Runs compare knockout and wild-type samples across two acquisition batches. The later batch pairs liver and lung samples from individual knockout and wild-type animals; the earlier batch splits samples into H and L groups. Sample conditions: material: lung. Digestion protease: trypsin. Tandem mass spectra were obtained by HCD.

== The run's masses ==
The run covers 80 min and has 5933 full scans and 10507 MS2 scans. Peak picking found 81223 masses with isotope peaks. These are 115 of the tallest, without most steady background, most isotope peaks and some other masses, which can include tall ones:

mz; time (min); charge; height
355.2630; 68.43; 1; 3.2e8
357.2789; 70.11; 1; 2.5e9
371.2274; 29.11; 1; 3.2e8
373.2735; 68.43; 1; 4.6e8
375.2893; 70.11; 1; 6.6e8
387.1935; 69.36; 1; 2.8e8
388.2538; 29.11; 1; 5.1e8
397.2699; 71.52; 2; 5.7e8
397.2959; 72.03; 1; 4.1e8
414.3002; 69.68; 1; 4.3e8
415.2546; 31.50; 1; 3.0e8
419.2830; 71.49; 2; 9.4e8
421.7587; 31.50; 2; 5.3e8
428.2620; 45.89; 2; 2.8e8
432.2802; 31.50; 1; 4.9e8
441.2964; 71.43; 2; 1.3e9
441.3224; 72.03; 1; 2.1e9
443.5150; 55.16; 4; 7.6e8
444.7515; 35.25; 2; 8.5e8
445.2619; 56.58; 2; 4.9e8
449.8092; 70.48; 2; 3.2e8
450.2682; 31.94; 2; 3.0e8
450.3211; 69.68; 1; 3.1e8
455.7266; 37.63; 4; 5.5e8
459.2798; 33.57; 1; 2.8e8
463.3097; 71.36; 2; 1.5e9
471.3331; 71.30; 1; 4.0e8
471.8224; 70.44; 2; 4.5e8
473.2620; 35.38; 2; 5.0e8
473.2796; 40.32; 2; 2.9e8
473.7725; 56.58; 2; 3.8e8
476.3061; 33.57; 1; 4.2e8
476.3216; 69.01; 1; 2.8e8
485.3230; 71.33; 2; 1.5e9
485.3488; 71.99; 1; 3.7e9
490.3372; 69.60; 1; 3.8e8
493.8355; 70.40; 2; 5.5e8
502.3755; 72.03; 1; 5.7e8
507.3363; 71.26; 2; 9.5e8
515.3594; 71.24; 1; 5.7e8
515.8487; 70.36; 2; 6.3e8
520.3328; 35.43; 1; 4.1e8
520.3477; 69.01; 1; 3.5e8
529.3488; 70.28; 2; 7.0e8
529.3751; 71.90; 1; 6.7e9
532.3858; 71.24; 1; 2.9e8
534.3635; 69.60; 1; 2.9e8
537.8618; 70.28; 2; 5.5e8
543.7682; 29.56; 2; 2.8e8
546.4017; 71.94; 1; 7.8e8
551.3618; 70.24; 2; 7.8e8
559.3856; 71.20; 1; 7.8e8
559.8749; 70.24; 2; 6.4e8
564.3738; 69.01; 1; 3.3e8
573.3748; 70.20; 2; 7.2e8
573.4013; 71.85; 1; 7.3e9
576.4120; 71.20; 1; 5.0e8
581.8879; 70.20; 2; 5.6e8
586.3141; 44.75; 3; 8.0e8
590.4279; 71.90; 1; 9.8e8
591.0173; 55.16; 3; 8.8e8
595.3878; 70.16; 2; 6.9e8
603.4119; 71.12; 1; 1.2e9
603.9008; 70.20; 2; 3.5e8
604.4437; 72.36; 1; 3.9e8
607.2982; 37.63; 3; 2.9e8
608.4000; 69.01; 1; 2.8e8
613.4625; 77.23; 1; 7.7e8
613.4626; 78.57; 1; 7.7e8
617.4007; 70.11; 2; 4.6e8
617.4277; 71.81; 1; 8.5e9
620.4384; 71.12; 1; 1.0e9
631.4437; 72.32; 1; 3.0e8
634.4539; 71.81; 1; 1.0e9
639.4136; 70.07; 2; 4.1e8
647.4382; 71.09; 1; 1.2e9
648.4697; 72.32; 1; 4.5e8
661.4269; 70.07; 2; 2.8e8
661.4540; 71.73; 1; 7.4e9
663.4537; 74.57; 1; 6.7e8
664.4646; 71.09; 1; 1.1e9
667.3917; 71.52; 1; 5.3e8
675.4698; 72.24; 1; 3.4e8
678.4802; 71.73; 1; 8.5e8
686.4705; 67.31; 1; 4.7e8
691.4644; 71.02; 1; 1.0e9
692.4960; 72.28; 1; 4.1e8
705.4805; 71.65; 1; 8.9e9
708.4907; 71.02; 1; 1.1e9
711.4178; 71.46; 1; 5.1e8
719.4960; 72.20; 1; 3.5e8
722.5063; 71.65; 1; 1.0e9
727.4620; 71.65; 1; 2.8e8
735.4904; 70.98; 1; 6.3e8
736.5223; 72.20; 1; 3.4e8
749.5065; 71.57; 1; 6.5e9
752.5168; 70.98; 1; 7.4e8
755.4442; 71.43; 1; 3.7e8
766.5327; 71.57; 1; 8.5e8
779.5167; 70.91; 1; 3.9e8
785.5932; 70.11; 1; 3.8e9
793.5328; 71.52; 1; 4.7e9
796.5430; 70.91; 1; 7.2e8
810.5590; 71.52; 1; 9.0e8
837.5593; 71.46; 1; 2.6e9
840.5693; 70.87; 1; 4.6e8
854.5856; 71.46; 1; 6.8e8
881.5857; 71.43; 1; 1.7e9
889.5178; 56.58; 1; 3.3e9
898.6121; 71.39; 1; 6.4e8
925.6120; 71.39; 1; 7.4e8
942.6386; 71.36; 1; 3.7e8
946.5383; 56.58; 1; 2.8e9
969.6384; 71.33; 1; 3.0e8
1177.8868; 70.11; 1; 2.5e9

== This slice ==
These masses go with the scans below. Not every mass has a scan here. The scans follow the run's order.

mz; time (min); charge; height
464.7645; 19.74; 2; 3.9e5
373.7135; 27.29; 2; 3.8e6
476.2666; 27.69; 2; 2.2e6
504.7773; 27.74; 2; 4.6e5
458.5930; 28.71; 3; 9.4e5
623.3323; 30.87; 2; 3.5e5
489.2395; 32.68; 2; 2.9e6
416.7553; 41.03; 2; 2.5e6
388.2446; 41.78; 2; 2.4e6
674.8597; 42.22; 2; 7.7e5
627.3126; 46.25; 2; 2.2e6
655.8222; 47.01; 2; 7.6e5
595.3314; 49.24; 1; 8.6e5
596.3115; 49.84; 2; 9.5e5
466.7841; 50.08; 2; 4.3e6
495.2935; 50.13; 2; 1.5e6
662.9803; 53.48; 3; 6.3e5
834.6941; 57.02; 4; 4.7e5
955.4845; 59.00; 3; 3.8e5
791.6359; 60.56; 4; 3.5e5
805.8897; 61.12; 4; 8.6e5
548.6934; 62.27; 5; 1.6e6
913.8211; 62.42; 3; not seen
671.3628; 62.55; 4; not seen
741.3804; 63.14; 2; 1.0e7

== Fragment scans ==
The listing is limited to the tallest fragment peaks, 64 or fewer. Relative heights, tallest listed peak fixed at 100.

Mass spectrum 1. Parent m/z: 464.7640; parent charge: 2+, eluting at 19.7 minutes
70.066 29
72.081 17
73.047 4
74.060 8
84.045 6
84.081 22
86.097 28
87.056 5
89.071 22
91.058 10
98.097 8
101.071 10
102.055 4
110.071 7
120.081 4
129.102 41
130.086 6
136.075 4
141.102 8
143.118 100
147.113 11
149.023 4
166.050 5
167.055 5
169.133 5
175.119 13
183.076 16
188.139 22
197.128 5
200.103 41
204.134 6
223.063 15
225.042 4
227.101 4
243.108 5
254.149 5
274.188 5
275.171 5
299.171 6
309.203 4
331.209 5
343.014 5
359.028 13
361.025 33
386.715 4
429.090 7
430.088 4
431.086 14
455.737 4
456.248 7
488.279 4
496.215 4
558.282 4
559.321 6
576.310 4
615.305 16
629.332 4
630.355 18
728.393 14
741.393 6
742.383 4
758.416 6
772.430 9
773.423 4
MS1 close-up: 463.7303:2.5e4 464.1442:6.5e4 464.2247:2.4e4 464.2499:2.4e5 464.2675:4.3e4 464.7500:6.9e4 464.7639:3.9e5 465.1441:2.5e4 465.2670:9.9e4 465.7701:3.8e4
Hits: {"[Carbamidomethyl]-LQAAGNAVK": "75%"}
Peak annotations: Imm-V 72.081; Imm-Q-NH3 84.045; Imm-K-NH3 84.081; Imm-L/I 86.097; Imm-N 87.056; Imm-Q 101.071; y1-H2O+ 129.102; y1-NH3+ 130.086; a1+ 143.118; y1+ 147.113; internal AAG 200.103; internal AGN 243.108; b2+ 299.171; p-NH3++ 456.248; y5+ 488.279; y6+ 559.321; y7+ 630.355; y8-NH3+ 741.393; y8+ 758.416

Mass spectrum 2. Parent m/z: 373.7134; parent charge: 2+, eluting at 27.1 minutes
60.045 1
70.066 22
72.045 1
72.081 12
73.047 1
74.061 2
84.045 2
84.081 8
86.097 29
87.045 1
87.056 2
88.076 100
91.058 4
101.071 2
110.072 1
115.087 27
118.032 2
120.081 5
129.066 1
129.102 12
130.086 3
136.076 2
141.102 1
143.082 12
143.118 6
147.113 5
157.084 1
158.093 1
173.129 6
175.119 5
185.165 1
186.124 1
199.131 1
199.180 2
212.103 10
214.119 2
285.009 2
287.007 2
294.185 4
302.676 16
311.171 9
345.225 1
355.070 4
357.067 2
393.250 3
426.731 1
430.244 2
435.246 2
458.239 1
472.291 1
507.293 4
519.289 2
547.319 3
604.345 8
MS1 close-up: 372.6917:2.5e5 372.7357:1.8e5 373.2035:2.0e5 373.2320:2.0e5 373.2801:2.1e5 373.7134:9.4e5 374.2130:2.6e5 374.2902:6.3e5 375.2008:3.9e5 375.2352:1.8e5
Hits: {"AAPNVFK": "98%"}
Peak annotations: Imm-P 70.066; Imm-V 72.081; Imm-K-NH3 84.081; Imm-N 87.056; a2+ 115.087; Imm-F 120.081; y1-H2O+ 129.102; y1-NH3+ 130.086; b2+ 143.082; y1+ 147.113; y5++ 302.676; internal PNV 311.171; y3+ 393.250; internal PNVF 458.239; y4+ 507.293; y5+ 604.345

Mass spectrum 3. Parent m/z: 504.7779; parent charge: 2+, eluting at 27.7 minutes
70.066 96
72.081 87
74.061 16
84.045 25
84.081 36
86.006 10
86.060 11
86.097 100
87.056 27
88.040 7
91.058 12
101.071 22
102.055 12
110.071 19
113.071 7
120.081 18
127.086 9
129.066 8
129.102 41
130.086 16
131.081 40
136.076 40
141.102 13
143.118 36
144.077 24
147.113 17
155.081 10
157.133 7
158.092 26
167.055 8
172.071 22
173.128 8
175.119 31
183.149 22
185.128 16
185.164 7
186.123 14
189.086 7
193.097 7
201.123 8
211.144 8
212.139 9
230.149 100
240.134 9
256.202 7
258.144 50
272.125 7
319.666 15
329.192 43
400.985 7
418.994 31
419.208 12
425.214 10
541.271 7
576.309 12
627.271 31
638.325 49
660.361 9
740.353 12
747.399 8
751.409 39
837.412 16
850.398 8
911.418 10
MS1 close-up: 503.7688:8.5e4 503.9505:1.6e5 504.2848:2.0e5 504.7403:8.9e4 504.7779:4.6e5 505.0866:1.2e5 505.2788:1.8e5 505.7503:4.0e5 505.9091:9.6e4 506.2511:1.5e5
Hits: {"[Carbamidomethyl]-TVLPPDGPR": "30%"}
Peak annotations: Imm-P 70.066; Imm-V 72.081; Imm-T 74.061; Imm-L/I 86.097; Imm-D 88.040; internal GP-CO 127.086; a1+ 131.081; internal GP 155.081; y1-NH3+ 158.092; y1+ 175.119; internal LP-CO 183.149; internal LP 211.144; a2+ 230.149; b2-H2O+ 240.134; b2+ 258.144; y6++ 319.666; y3+ 329.192; y5+ 541.271; y6+ 638.325; y7+ 751.409

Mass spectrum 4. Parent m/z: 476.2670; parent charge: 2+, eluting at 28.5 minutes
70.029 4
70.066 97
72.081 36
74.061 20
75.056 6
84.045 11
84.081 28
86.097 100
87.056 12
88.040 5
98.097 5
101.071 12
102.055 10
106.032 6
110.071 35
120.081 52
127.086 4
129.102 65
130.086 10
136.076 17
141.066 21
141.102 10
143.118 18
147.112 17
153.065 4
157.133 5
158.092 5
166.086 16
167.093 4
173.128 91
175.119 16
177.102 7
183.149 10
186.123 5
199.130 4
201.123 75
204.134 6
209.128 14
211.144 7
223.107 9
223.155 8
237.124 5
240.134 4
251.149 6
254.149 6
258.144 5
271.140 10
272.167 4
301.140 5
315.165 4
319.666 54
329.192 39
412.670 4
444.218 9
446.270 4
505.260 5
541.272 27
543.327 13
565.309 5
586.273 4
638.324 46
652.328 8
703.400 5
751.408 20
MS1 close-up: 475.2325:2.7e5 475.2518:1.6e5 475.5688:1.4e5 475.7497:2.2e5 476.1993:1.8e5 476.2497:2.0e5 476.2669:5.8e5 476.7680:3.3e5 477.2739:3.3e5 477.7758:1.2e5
Hits: {"TVLPPDGPR": "99%"}
Peak annotations: Imm-P 70.066; Imm-V 72.081; a1+ 74.061; Imm-L/I 86.097; Imm-D 88.040; y1-NH3+ 158.092; a2+ 173.128; y1+ 175.119; internal LP-CO 183.149; b2+ 201.123; internal LP 211.144; y5++ 271.140; y6++ 319.666; y3+ 329.192; y4+ 444.218; y5+ 541.272; y6+ 638.324; y7+ 751.408

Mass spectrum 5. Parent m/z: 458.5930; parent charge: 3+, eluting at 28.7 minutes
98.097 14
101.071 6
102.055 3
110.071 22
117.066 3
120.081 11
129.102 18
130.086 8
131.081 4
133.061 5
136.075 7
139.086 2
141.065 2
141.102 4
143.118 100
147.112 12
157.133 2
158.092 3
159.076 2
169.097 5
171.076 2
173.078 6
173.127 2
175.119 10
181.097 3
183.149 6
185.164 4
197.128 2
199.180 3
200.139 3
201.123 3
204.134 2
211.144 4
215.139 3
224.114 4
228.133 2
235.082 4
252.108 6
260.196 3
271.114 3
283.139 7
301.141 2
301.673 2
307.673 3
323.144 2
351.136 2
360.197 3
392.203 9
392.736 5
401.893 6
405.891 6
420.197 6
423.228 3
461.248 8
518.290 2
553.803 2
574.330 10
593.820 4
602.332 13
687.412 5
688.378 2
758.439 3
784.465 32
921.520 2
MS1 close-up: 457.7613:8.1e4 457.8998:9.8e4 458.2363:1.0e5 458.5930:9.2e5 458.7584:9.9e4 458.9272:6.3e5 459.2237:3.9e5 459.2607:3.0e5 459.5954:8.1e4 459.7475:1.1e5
Hits: {"[Carbamidomethyl]-LPANHPLLTGQR": "90%"}
Peak annotations: Imm-Q 101.071; Imm-H 110.071; internal TG-CO 131.081; internal TG-H2O 141.065; internal PA-CO 141.102; a1+ 143.118; y1-NH3+ 158.092; internal TG 159.076; internal PA 169.097; y1+ 175.119; internal PL-CO 183.149; internal LT-H2O 197.128; internal PL 211.144; internal LT 215.139; internal NH-CO 224.114; internal NH 252.108; internal PAN 283.139; internal ANH 323.144; y3+ 360.197; y7++ 392.736; y11+++ 401.893; internal PANH 420.197; y4+ 461.248; y9++ 518.290; y10++ 553.803; y5+ 574.330; y11-NH3++ 593.820; y11++ 602.332; y6+ 687.412; y7+ 784.465; y8+ 921.520

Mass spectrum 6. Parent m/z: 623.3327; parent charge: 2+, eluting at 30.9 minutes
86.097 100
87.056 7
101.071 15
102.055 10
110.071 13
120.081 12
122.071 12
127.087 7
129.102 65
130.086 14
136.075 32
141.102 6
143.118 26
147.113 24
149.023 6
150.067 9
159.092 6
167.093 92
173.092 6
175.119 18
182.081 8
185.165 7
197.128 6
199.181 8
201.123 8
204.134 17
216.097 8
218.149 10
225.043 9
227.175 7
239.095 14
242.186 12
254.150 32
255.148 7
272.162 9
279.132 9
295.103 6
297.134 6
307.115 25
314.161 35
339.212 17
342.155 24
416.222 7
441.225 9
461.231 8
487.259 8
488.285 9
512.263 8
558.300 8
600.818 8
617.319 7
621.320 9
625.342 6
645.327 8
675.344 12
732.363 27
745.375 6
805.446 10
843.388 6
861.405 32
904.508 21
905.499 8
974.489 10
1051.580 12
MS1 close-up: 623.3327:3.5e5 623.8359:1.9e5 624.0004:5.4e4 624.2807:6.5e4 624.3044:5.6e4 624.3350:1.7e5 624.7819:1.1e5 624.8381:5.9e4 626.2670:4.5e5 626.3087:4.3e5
Hits: {"[Carbamidomethyl]-HFVALSTNTAK": "70%", "H[Carbamidomethyl]FVALSTNTAK": "15%"}
Positional isomers that this scan does not fully resolve.
Peak annotations under the best match: Imm-L/I 86.097; Imm-N 87.056; Imm-H 110.071; Imm-F 120.081; y1-H2O+ 129.102; y1-NH3+ 130.086; y1+ 147.113; a1+ 167.093; internal TA 173.092; y2-NH3+ 201.123; internal TN 216.097; y2+ 218.149; internal ALS-H2O 254.150; internal ALS 272.162; a2+ 314.161; b2+ 342.155; b3+ 441.225; b4+ 512.263; y6+ 621.320; b5+ 625.342; y8+ 805.446; y9+ 904.508; y10+ 1051.580

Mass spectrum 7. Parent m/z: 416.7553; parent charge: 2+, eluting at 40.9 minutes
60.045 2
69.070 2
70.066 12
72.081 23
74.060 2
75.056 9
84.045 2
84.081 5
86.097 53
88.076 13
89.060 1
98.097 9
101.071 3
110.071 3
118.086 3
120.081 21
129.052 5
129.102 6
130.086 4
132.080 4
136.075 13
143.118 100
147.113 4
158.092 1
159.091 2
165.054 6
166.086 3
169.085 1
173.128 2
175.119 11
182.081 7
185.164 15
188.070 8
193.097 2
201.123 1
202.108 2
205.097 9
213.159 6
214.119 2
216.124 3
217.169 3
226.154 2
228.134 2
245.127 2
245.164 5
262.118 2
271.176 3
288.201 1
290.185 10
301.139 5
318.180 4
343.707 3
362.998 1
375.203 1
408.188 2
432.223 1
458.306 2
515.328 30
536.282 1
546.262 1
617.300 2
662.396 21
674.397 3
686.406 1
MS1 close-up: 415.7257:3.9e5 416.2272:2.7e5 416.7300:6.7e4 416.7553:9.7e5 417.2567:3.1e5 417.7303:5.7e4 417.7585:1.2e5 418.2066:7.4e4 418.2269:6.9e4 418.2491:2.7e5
Hits: {"[Carbamidomethyl]-IFGGLIR": "90%"}
Peak annotations: Imm-L/I 86.097; Imm-F 120.081; a1+ 143.118; y1-NH3+ 158.092; y1+ 175.119; internal FG 205.097; internal GGL 228.134; internal FGG 262.118; y2-NH3+ 271.176; y2+ 288.201; a2+ 290.185; b2+ 318.180; b3+ 375.203; b4+ 432.223; y4+ 458.306; y5+ 515.328; y6+ 662.396

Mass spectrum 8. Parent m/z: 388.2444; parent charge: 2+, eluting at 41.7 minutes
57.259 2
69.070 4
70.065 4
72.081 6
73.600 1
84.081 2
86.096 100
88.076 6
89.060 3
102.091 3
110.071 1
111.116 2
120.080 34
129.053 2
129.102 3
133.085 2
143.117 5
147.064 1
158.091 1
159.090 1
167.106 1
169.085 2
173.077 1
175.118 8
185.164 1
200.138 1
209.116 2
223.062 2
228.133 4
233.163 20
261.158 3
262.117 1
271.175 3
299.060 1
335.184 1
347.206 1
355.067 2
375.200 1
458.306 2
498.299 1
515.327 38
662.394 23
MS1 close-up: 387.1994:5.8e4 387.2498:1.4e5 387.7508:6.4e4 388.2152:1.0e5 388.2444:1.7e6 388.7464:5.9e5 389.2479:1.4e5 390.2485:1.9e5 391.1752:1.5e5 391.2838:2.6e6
Relative to scan 7, this peptide measures about 57.02 Da lighter. Shared peaks include scan 7's y1+, y4+, y5+ and y6+. Moved by the same mass: that scan's b2+ to 261.158, b4+ to 375.200.
Hits: {"IFGGLIR": "98%"}
Peak annotations: Imm-L/I 86.096; Imm-F 120.080; y1-NH3+ 158.091; y1+ 175.118; internal GGL 228.133; a2+ 233.163; b2+ 261.158; internal FGG 262.117; y2-NH3+ 271.175; a4+ 347.206; b4+ 375.200; y4+ 458.306; y5-NH3+ 498.299; y5+ 515.327; y6+ 662.394

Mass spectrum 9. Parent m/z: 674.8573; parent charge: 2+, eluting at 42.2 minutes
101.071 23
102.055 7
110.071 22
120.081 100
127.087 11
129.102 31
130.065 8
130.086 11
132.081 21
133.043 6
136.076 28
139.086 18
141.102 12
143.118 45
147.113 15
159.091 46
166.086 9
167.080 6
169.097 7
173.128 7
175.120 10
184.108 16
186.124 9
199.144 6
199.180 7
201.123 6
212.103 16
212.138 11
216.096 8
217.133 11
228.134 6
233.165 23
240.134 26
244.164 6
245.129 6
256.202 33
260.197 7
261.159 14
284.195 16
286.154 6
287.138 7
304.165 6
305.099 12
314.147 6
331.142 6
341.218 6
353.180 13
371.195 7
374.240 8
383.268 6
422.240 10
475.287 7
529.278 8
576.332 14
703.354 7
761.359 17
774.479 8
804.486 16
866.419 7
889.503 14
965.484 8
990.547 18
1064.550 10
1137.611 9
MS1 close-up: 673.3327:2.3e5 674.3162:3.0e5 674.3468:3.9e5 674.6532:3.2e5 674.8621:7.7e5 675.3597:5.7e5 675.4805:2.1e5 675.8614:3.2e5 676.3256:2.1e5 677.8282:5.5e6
Hits: {"[Carbamidomethyl]-GPFTDVVTTNLK": "65%"}
Peak annotations: Imm-F 120.081; y1-H2O+ 129.102; y1-NH3+ 130.086; y1+ 147.113; a2+ 184.108; b2+ 212.103; y2+ 260.197; y3+ 374.240; y4+ 475.287; y5+ 576.332; y7+ 774.479; y8+ 889.503; y9+ 990.547; y10+ 1137.611

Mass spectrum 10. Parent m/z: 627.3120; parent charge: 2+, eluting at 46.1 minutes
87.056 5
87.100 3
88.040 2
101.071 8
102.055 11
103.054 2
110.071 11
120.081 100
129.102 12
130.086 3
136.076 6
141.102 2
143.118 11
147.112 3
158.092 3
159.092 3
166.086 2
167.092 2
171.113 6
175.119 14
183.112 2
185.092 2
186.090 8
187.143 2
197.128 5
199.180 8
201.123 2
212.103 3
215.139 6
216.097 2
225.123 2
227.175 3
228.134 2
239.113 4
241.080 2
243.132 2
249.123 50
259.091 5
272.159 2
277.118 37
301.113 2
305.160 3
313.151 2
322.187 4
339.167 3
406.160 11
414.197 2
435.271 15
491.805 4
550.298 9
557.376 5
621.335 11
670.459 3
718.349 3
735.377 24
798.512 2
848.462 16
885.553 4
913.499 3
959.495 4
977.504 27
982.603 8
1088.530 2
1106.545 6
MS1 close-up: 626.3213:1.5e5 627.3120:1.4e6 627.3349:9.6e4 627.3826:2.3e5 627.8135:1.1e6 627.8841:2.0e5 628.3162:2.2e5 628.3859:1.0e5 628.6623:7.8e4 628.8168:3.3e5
Hits: {"FEELNADLFR": "99%"}
Peak annotations: Imm-N 87.056; Imm-D 88.040; Imm-E 102.055; Imm-F 120.081; y1-NH3+ 158.092; y1+ 175.119; internal EL-CO 215.139; internal EL-H2O 225.123; internal LN 228.134; internal EE-H2O 241.080; internal EL 243.132; a2+ 249.123; internal EE 259.091; b2+ 277.118; internal NAD 301.113; y2-NH3+ 305.160; y2+ 322.187; b3+ 406.160; internal LNAD 414.197; y3+ 435.271; y4+ 550.298; y5+ 621.335; y6-NH3+ 718.349; y6+ 735.377; y7+ 848.462; y8-H2O+ 959.495; y8+ 977.504; y9-H2O+ 1088.530; y9+ 1106.545

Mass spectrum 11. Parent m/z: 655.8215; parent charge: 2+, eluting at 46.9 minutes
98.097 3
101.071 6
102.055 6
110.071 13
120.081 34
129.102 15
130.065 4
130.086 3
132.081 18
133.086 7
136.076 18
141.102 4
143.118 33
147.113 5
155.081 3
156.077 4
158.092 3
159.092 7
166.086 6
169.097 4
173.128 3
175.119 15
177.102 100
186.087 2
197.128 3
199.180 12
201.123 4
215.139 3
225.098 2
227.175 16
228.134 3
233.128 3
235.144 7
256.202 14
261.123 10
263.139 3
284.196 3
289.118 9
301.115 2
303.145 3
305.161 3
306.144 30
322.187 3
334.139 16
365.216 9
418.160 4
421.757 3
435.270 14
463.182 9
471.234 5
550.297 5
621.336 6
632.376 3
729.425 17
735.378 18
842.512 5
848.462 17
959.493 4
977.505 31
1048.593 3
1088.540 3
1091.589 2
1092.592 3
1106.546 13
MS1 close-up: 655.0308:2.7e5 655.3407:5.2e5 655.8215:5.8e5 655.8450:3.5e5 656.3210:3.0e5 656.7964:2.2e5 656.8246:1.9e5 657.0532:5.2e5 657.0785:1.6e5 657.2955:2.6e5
Relative to scan 10, this peptide measures about 57.02 Da heavier. The peaks in common include scan 10's y2+, y3+, y4+, y5+, y6+, y7+, y8+ and y9+. Shifted by that mass: scan 10's b2+ to 334.139, b3+ to 463.182.
Hits: {"[Carbamidomethyl]-FEELNADLFR": "85%"}
Peak annotations: Imm-E 102.055; Imm-F 120.081; y1-NH3+ 158.092; y1+ 175.119; a1+ 177.102; internal NA 186.087; internal LN 228.134; internal NAD 301.115; y2-NH3+ 305.161; a2+ 306.144; y2+ 322.187; b2+ 334.139; y3+ 435.270; b3+ 463.182; y4+ 550.297; y5+ 621.336; y6+ 735.378; y7+ 848.462; y8-H2O+ 959.493; y8+ 977.505; y9-H2O+ 1088.540; y9+ 1106.546

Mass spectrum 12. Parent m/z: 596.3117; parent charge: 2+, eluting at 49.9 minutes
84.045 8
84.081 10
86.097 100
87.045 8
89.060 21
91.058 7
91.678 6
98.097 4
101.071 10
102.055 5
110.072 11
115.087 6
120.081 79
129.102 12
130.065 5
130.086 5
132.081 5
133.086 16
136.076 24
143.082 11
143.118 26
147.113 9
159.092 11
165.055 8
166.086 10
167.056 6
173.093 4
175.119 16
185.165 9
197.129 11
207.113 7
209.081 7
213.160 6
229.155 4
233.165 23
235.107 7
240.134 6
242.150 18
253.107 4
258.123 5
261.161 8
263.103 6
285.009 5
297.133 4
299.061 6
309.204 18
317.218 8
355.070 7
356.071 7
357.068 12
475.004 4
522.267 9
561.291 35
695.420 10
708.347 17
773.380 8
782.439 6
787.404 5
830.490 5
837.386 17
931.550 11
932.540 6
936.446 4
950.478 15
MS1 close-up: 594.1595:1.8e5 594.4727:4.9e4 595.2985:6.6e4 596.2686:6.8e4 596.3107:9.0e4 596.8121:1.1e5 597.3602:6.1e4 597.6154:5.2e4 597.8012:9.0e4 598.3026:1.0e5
Hits: {"AAVLEWFAER": "99%"}
Peak annotations: Imm-E-H2O 84.045; Imm-L/I 86.097; Imm-E 102.055; a2+ 115.087; Imm-F 120.081; b2+ 143.082; Imm-W 159.092; y1+ 175.119; b3+ 242.150; y4+ 522.267; y5+ 708.347; y6+ 837.386; y7+ 950.478

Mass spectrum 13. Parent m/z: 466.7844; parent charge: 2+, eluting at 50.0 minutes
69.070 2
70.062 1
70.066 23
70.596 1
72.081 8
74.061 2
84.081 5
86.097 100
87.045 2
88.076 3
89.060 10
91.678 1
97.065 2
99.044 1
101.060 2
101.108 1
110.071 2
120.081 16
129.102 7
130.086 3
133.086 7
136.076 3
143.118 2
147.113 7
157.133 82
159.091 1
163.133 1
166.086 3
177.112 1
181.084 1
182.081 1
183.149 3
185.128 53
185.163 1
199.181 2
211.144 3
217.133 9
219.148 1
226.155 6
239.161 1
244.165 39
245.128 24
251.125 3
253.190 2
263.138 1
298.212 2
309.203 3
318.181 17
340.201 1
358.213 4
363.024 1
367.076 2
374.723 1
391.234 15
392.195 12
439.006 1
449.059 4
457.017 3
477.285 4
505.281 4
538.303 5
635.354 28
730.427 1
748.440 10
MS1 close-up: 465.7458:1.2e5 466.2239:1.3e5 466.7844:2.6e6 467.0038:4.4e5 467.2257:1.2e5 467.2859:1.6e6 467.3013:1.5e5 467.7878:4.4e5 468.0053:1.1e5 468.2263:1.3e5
Hits: {"AILPFFPK": "98%"}
Peak annotations: Imm-P 70.066; Imm-K-NH3 84.081; Imm-L/I 86.097; Imm-K 101.108; Imm-F 120.081; y1-H2O+ 129.102; y1-NH3+ 130.086; y1+ 147.113; a2+ 157.133; internal LP-CO 183.149; b2+ 185.128; internal LP 211.144; internal PF-CO 217.133; y2-H2O+ 226.155; y2+ 244.165; internal PF 245.128; b3+ 298.212; y5++ 318.181; internal LPF 358.213; y6++ 374.723; y3+ 391.234; internal PFF 392.195; internal LPFF 505.281; y4+ 538.303; y5+ 635.354; y6+ 748.440

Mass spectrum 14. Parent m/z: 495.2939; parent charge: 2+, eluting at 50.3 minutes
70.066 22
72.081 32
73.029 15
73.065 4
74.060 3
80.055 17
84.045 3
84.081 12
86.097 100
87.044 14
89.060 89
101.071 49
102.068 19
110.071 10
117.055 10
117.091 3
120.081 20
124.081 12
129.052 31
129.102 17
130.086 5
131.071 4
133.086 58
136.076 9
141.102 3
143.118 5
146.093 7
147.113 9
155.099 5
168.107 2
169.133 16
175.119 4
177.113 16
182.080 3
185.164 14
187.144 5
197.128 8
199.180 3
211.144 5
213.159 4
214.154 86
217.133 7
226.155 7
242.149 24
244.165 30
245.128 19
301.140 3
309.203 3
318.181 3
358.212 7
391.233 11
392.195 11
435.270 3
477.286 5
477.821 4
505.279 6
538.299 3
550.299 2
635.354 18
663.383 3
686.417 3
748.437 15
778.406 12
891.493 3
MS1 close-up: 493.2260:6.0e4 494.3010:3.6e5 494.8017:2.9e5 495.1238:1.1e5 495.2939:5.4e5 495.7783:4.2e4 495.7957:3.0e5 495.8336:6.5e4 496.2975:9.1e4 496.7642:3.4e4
Relative to scan 13, the neutral mass is about 57.02 Da heavier. Recurring here: that scan's y1+, y2+, y3+, y4+, y5+, y5++ and y6+. Moved by the same mass: scan 13's b2+ to 242.149.
Hits: {"[Carbamidomethyl]-AILPFFPK": "70%"}
Peak annotations: Imm-P 70.066; Imm-K-NH3 84.081; Imm-L/I 86.097; a1+ 101.071; Imm-F 120.081; y1-H2O+ 129.102; y1-NH3+ 130.086; y1+ 147.113; internal LP 211.144; a2+ 214.154; internal PF-CO 217.133; y2-H2O+ 226.155; b2+ 242.149; y2+ 244.165; internal PF 245.128; y5++ 318.181; internal LPF 358.212; y3+ 391.233; internal PFF 392.195; internal LPFF 505.279; y4+ 538.299; y5+ 635.354; y6+ 748.437

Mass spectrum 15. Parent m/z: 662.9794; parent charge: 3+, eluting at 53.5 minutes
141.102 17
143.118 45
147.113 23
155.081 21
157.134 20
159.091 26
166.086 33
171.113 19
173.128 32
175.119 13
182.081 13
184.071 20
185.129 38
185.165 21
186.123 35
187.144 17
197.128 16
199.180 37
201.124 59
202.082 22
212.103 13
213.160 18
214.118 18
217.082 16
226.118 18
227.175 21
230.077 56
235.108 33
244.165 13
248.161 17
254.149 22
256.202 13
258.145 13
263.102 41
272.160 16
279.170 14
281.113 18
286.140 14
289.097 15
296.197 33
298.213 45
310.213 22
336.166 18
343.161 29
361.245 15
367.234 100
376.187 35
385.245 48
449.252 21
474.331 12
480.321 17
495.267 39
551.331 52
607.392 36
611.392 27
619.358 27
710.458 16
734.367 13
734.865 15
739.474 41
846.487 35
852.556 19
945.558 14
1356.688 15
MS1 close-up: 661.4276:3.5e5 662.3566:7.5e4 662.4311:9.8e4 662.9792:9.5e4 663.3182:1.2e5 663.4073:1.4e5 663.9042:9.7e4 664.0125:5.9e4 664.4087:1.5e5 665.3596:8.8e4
Hits: {"NDLC[Carbamidomethyl]QEC[Carbamidomethyl]EDIVHLLTK": "90%"}
Peak annotations: y1+ 147.113; a2+ 202.082; b2+ 230.077; y2+ 248.161; b3+ 343.161; y3+ 361.245; y4+ 474.331; y5+ 611.392; y6+ 710.458; y12-NH3++ 734.367; y12-NH3++ isotope 734.865; y11+ 1356.688

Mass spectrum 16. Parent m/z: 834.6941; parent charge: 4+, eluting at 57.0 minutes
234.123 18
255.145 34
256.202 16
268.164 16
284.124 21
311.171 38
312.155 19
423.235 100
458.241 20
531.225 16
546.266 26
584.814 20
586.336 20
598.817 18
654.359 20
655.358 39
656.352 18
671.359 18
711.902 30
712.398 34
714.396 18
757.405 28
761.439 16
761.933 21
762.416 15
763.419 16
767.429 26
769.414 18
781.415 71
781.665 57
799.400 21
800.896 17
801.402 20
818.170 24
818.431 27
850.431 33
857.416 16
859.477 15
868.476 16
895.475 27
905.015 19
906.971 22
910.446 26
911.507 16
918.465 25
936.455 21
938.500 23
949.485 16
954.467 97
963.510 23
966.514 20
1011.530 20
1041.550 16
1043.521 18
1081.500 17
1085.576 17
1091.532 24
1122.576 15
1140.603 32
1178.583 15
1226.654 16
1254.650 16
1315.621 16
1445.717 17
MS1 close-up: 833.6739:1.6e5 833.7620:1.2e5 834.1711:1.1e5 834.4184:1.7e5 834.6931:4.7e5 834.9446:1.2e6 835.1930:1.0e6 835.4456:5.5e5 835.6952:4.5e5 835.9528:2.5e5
Hits: {"VDPVNFKLLSHC[Carbamidomethyl]LLVTLASHHPADFTPAVH": "90%"}
Peak annotations: y2+ 255.145; internal PAV 268.164; internal PAD 284.124; internal PVN 311.171; b3+ 312.155; y4+ 423.235; internal PVNF 458.241; y10++ 546.266; internal PVNFK 586.336; y15++ 800.896; y15++ isotope 801.402; y16++ 850.431; y8+ 857.416; b15-H2O++ 859.477; b15++ 868.476; y17++ 906.971; y9-H2O+ 936.455; y9+ 954.467; y18++ 963.510; y19++ 1043.521; y10+ 1091.532; y12+ 1315.621

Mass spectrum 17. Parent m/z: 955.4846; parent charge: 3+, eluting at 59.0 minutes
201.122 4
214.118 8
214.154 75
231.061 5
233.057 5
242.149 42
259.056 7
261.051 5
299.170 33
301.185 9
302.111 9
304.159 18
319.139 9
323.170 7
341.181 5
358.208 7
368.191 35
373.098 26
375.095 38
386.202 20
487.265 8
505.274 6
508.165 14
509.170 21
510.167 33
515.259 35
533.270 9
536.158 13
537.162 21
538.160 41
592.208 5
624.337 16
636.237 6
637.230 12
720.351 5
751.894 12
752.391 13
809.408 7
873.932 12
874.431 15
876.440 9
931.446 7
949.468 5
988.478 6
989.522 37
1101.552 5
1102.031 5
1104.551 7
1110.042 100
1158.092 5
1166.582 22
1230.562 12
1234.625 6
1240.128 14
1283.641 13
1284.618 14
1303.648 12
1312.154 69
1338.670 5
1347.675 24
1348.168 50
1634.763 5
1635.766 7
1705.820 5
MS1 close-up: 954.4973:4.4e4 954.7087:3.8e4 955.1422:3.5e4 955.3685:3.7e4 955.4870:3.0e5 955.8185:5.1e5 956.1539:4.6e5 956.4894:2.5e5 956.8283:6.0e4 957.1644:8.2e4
Hits: {"[Carbamidomethyl]-IAGSFLPFLDEDRLEDLGVSSLEER": "85%"}
Peak annotations: internal SL 201.122; a2+ 214.154; b2+ 242.149; b3+ 299.170; y2+ 304.159; a4+ 358.208; b4-H2O+ 368.191; b4+ 386.202; a5+ 505.274; b5-H2O+ 515.259; b5+ 533.270; y6+ 720.351; y13++ 751.894; y13++ isotope 752.391; y14++ 809.408; y15++ 873.932; y15++ isotope 874.431; y8+ 876.440; y16++ 931.446; p-H2O+++ 949.468; y9+ 989.522; y10+ 1104.551; y19++ 1110.042; y20-NH3++ 1158.092; y20++ 1166.582; y21++ 1240.128; y22++ 1283.641; y23-NH3++ 1303.648; y23++ 1312.154; y24-H2O++ 1338.670; y24++ 1347.675; y24++ isotope 1348.168

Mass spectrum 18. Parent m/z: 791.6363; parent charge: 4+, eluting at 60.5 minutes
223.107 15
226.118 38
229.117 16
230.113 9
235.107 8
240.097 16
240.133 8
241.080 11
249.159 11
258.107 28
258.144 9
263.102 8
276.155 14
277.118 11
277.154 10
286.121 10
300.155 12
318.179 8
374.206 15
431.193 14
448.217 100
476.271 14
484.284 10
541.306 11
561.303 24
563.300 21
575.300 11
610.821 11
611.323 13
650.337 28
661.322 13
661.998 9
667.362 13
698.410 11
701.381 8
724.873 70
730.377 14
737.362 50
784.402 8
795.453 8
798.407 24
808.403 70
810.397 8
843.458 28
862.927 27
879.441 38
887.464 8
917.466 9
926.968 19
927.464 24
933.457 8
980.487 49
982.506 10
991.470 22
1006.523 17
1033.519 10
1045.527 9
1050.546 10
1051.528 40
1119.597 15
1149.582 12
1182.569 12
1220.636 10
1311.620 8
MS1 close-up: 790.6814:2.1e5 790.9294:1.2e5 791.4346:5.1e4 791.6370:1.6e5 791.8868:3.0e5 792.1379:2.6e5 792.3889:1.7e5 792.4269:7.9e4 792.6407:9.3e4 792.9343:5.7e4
Hits: {"DIKEKLC[Carbamidomethyl]YVALDFEQEMATAASSSSLEK": "99%"}
Peak annotations: b2+ 229.117; internal AAS 230.113; internal DF-CO 235.107; internal EQ-H2O 240.097; internal EQ 258.107; y2-H2O+ 258.144; internal DF 263.102; y2+ 276.155; internal FE 277.118; internal ALD 300.155; y4+ 476.271; y5+ 563.300; b9++ 575.300; b10++ 610.821; b10++ isotope 611.323; y6+ 650.337; b16+++ 661.322; b11++ 667.362; b12++ 724.873; y7+ 737.362; b13++ 798.407; y8+ 808.403; b14++ 862.927; y9+ 879.441; b7+ 887.464; b15++ 926.968; b15++ isotope 927.464; y10+ 980.487; b16++ 991.470; y11+ 1051.528; b9+ 1149.582; y12+ 1182.569; b10+ 1220.636; y13+ 1311.620

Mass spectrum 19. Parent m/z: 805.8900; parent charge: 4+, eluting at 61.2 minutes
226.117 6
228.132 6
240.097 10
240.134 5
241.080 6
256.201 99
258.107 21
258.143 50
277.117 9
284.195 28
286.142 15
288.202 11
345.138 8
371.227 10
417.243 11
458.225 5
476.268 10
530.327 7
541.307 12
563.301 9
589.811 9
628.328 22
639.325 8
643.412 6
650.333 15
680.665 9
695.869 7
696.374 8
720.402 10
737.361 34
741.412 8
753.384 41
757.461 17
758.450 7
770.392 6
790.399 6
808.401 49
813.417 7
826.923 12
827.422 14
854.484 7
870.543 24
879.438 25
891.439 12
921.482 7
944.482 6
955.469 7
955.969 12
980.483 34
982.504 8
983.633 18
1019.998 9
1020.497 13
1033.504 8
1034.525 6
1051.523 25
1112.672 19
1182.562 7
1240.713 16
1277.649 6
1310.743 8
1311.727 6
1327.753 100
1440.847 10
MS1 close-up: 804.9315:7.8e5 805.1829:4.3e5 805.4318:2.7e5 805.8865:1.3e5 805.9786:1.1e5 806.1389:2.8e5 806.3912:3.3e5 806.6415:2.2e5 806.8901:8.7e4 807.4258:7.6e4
Against scan 18, this peptide measures about 57.01 Da heavier. Shared peaks include scan 18's y5+, y6+, y7+, y8+, y9+, y10+, y11+ and y12+. Moved by the same mass, divided by the ion's charge: scan 18's b7+ to 944.482, b10+ to 1277.649, b10++ to 639.325, b11++ to 695.869, b12++ to 753.384.
Hits: {"[Carbamidomethyl]-DIKEKLC[Carbamidomethyl]YVALDFEQEMATAASSSSLEK": "60%"}
Peak annotations: a2+ 258.143; internal VAL 284.195; y3-H2O+ 371.227; y4+ 476.268; y5+ 563.301; b10++ 639.325; y6+ 650.333; b11++ 695.869; b11++ isotope 696.374; y7+ 737.361; b12++ 753.384; y8+ 808.401; b13++ 826.923; b13++ isotope 827.422; y9+ 879.438; b14++ 891.439; b7+ 944.482; b15++ 955.469; b15++ isotope 955.969; y10+ 980.483; b16++ 1019.998; b16++ isotope 1020.497; y11-H2O+ 1033.504; y11+ 1051.523; y12+ 1182.562; b10+ 1277.649

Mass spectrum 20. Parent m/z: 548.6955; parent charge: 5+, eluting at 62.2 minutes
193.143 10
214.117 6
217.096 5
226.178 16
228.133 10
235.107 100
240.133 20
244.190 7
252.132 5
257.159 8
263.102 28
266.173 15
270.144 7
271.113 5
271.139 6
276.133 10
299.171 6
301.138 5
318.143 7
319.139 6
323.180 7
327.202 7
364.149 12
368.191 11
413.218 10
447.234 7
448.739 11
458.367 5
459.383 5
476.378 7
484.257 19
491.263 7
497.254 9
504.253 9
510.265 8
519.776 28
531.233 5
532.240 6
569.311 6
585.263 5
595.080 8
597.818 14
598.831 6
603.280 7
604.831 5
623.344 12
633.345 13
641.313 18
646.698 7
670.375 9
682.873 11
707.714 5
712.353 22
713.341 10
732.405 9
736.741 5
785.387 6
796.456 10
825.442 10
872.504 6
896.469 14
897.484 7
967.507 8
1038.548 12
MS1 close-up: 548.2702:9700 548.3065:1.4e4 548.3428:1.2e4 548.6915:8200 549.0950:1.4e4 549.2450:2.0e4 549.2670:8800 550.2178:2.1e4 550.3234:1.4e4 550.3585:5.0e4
Hits: {"DFTPAAQAAFQKVVAGVAAALAH[Carbamidomethyl]KYH": "65%"}
Peak annotations: internal AAA 214.117; internal VAG 228.133; a2+ 235.107; internal PAA 240.133; internal TPA-H2O 252.132; internal QK 257.159; b2+ 263.102; internal TPA 270.144; internal AAQ 271.139; internal FQ 276.133; internal AGVA 299.171; y2+ 319.139; y8+++ 323.180; internal VVAG 327.202; b3+ 364.149; internal PAAQ 368.191; y6++ 413.218; y3+ 447.234; y7++ 448.739; y8++ 484.257; internal PAAQAA 510.265; y9++ 519.776; b5+ 532.240; y10++ 569.311; b6-H2O+ 585.263; y11++ 597.818; b6+ 603.280; y12++ 633.345; y4+ 641.313; y18+++ 646.698; y19+++ 670.375; y13++ 682.873; y5+ 712.353; y14++ 732.405; y21+++ 736.741; y15++ 796.456; y6+ 825.442; y7+ 896.469; y8+ 967.507; y9+ 1038.548

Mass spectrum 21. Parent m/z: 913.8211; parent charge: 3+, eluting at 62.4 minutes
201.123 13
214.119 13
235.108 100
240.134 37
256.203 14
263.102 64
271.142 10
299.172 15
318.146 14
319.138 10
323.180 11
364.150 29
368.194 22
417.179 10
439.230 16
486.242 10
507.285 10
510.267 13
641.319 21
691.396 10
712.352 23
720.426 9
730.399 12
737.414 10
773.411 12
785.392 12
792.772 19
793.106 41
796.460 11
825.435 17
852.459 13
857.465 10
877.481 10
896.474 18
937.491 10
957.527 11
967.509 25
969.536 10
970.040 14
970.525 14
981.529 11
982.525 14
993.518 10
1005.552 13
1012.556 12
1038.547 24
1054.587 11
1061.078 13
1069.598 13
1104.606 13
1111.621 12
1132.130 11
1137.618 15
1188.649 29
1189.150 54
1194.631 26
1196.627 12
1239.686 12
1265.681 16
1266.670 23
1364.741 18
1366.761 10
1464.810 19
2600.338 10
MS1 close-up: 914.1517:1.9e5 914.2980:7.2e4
Hits: {"DFTPAAQAAFQKVVAGVAAALAH[Carbamidomethyl]KYH": "60%", "DFTPAAQAAFQKVVAGVAAALAHK[Carbamidomethyl]YH": "10%"}
Positional isomers that this scan does not fully resolve.
Peak annotations under the best match: internal AAA 214.119; a2+ 235.108; internal PAA 240.134; b2+ 263.102; internal AAQ 271.142; internal AGVA 299.172; y2+ 319.138; internal H[Carbamidomethyl]K 323.180; b3+ 364.150; internal PAAQ 368.194; internal PAAQA 439.230; internal H[Carbamidomethyl]KY 486.242; internal PAAQAA 510.267; y4+ 641.319; y5+ 712.352; b15++ 773.411; y23+++ 792.772; y23+++ isotope 793.106; y15++ 796.460; y6+ 825.435; y7+ 896.474; y8+ 967.509; y18++ 969.536; y18++ isotope 970.040; b21-H2O++ 1005.552; y9+ 1038.547; y21++ 1104.606; y10+ 1137.618; y23++ 1188.649; y23++ isotope 1189.150; y11+ 1194.631; y12+ 1265.681; y13+ 1364.741

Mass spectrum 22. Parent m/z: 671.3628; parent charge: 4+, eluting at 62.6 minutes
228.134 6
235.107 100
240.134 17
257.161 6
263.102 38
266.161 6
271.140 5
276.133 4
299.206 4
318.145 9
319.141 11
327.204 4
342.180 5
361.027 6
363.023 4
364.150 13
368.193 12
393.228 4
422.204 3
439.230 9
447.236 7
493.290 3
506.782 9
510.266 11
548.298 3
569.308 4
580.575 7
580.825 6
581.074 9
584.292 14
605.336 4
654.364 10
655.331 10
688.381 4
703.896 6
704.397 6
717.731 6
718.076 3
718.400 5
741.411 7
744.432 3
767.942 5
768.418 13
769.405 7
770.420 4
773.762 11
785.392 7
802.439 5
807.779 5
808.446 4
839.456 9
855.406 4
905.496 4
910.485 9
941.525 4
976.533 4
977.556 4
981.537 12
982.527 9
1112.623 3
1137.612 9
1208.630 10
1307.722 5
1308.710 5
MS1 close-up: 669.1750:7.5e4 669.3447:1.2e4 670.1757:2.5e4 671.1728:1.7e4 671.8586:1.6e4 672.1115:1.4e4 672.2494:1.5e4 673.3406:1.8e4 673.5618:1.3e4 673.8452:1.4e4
Hits: {"DFTPAAQAAFQKVVAGVAAALAHKYH": "90%"}
Peak annotations: internal VAG 228.134; a2+ 235.107; internal PAA 240.134; internal QK 257.161; b2+ 263.102; internal HK 266.161; internal AAQ 271.140; internal FQ 276.133; y2+ 319.141; internal VVAG 327.204; b3+ 364.150; internal PAAQ 368.193; internal PAAQA 439.230; y3+ 447.236; internal PAAQAA 510.266; y11++ 569.308; y23++++ 580.575; y23++++ isotope 580.825; y23++++ 2nd isotope 581.074; y4+ 584.292; y13++ 654.364; y5+ 655.331; y14++ 703.896; y14++ isotope 704.397; y21+++ 717.731; y22+++ 741.411; y15++ 767.942; y6+ 768.418; y23+++ 773.762; y7+ 839.456; b9-H2O+ 855.406; y17++ 905.496; y8+ 910.485; y19++ 976.533; y9+ 981.537; y11+ 1137.612; y13+ 1307.722

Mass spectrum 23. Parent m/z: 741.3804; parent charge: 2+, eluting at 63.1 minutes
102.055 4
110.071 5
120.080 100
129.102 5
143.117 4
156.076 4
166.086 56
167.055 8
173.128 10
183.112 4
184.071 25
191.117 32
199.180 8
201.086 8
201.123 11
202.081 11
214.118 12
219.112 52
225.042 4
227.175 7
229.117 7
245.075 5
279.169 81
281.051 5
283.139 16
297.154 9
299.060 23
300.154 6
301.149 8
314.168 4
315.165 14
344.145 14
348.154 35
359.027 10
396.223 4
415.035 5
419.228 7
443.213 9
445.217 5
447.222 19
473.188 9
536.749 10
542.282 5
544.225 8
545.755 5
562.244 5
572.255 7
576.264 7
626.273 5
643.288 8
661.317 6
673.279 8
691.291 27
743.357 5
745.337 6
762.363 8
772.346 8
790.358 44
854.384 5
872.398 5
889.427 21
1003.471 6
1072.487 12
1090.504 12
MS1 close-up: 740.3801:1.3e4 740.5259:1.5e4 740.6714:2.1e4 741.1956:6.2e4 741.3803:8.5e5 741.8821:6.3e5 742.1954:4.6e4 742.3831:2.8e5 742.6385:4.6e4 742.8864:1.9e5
Hits: {"FAEVEDVVNSILF": "99%"}
Peak annotations: Imm-E 102.055; Imm-F 120.080; y1+ 166.086; internal SI-CO 173.128; internal SI-H2O 183.112; internal NS-H2O 184.071; a2+ 191.117; internal IL-CO 199.180; internal AE 201.086; internal SI 201.123; internal NS 202.081; internal VN 214.118; b2+ 219.112; internal IL 227.175; internal EV 229.117; internal ED 245.075; y2+ 279.169; internal VNS-H2O 283.139; internal NSI-H2O 297.154; internal AEV 300.154; internal VNS 301.149; internal DVV 314.168; internal NSI 315.165; internal VED 344.145; b3+ 348.154; a4+ 419.228; internal VEDV 443.213; b4+ 447.222; internal EVED 473.188; b5+ 576.264; b6-H2O+ 673.279; b6+ 691.291; a7+ 762.363; b7-H2O+ 772.346; b7+ 790.358; b8+ 889.427; b9+ 1003.471; b10-H2O+ 1072.487; b10+ 1090.504

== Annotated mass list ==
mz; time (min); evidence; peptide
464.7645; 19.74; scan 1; [Carbamidomethyl]-LQAAGNAVK (uncertain)
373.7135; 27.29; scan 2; AAPNVFK
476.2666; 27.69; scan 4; TVLPPDGPR
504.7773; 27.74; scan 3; [Carbamidomethyl]-TVLPPDGPR (only a guess)
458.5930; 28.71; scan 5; [Carbamidomethyl]-LPANHPLLTGQR
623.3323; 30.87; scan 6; [Carbamidomethyl]-HFVALSTNTAK (site uncertain)
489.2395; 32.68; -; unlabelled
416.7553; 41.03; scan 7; [Carbamidomethyl]-IFGGLIR
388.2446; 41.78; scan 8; IFGGLIR
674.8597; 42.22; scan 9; [Carbamidomethyl]-GPFTDVVTTNLK (uncertain)
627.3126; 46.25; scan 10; FEELNADLFR
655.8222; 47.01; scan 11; [Carbamidomethyl]-FEELNADLFR
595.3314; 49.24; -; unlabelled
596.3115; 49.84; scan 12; AAVLEWFAER
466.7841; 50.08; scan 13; AILPFFPK
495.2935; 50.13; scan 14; [Carbamidomethyl]-AILPFFPK (uncertain)
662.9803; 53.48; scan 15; NDLC[Carbamidomethyl]QEC[Carbamidomethyl]EDIVHLLTK
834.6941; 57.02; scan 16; VDPVNFKLLSHC[Carbamidomethyl]LLVTLASHHPADFTPAVH
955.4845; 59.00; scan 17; [Carbamidomethyl]-IAGSFLPFLDEDRLEDLGVSSLEER
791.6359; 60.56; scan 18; DIKEKLC[Carbamidomethyl]YVALDFEQEMATAASSSSLEK
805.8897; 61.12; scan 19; [Carbamidomethyl]-DIKEKLC[Carbamidomethyl]YVALDFEQEMATAASSSSLEK (uncertain)
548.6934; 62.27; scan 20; DFTPAAQAAFQKVVAGVAAALAH[Carbamidomethyl]KYH (uncertain)
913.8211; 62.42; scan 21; DFTPAAQAAFQKVVAGVAAALAH[Carbamidomethyl]KYH (uncertain)
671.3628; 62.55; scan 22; DFTPAAQAAFQKVVAGVAAALAHKYH
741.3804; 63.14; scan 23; FAEVEDVVNSILF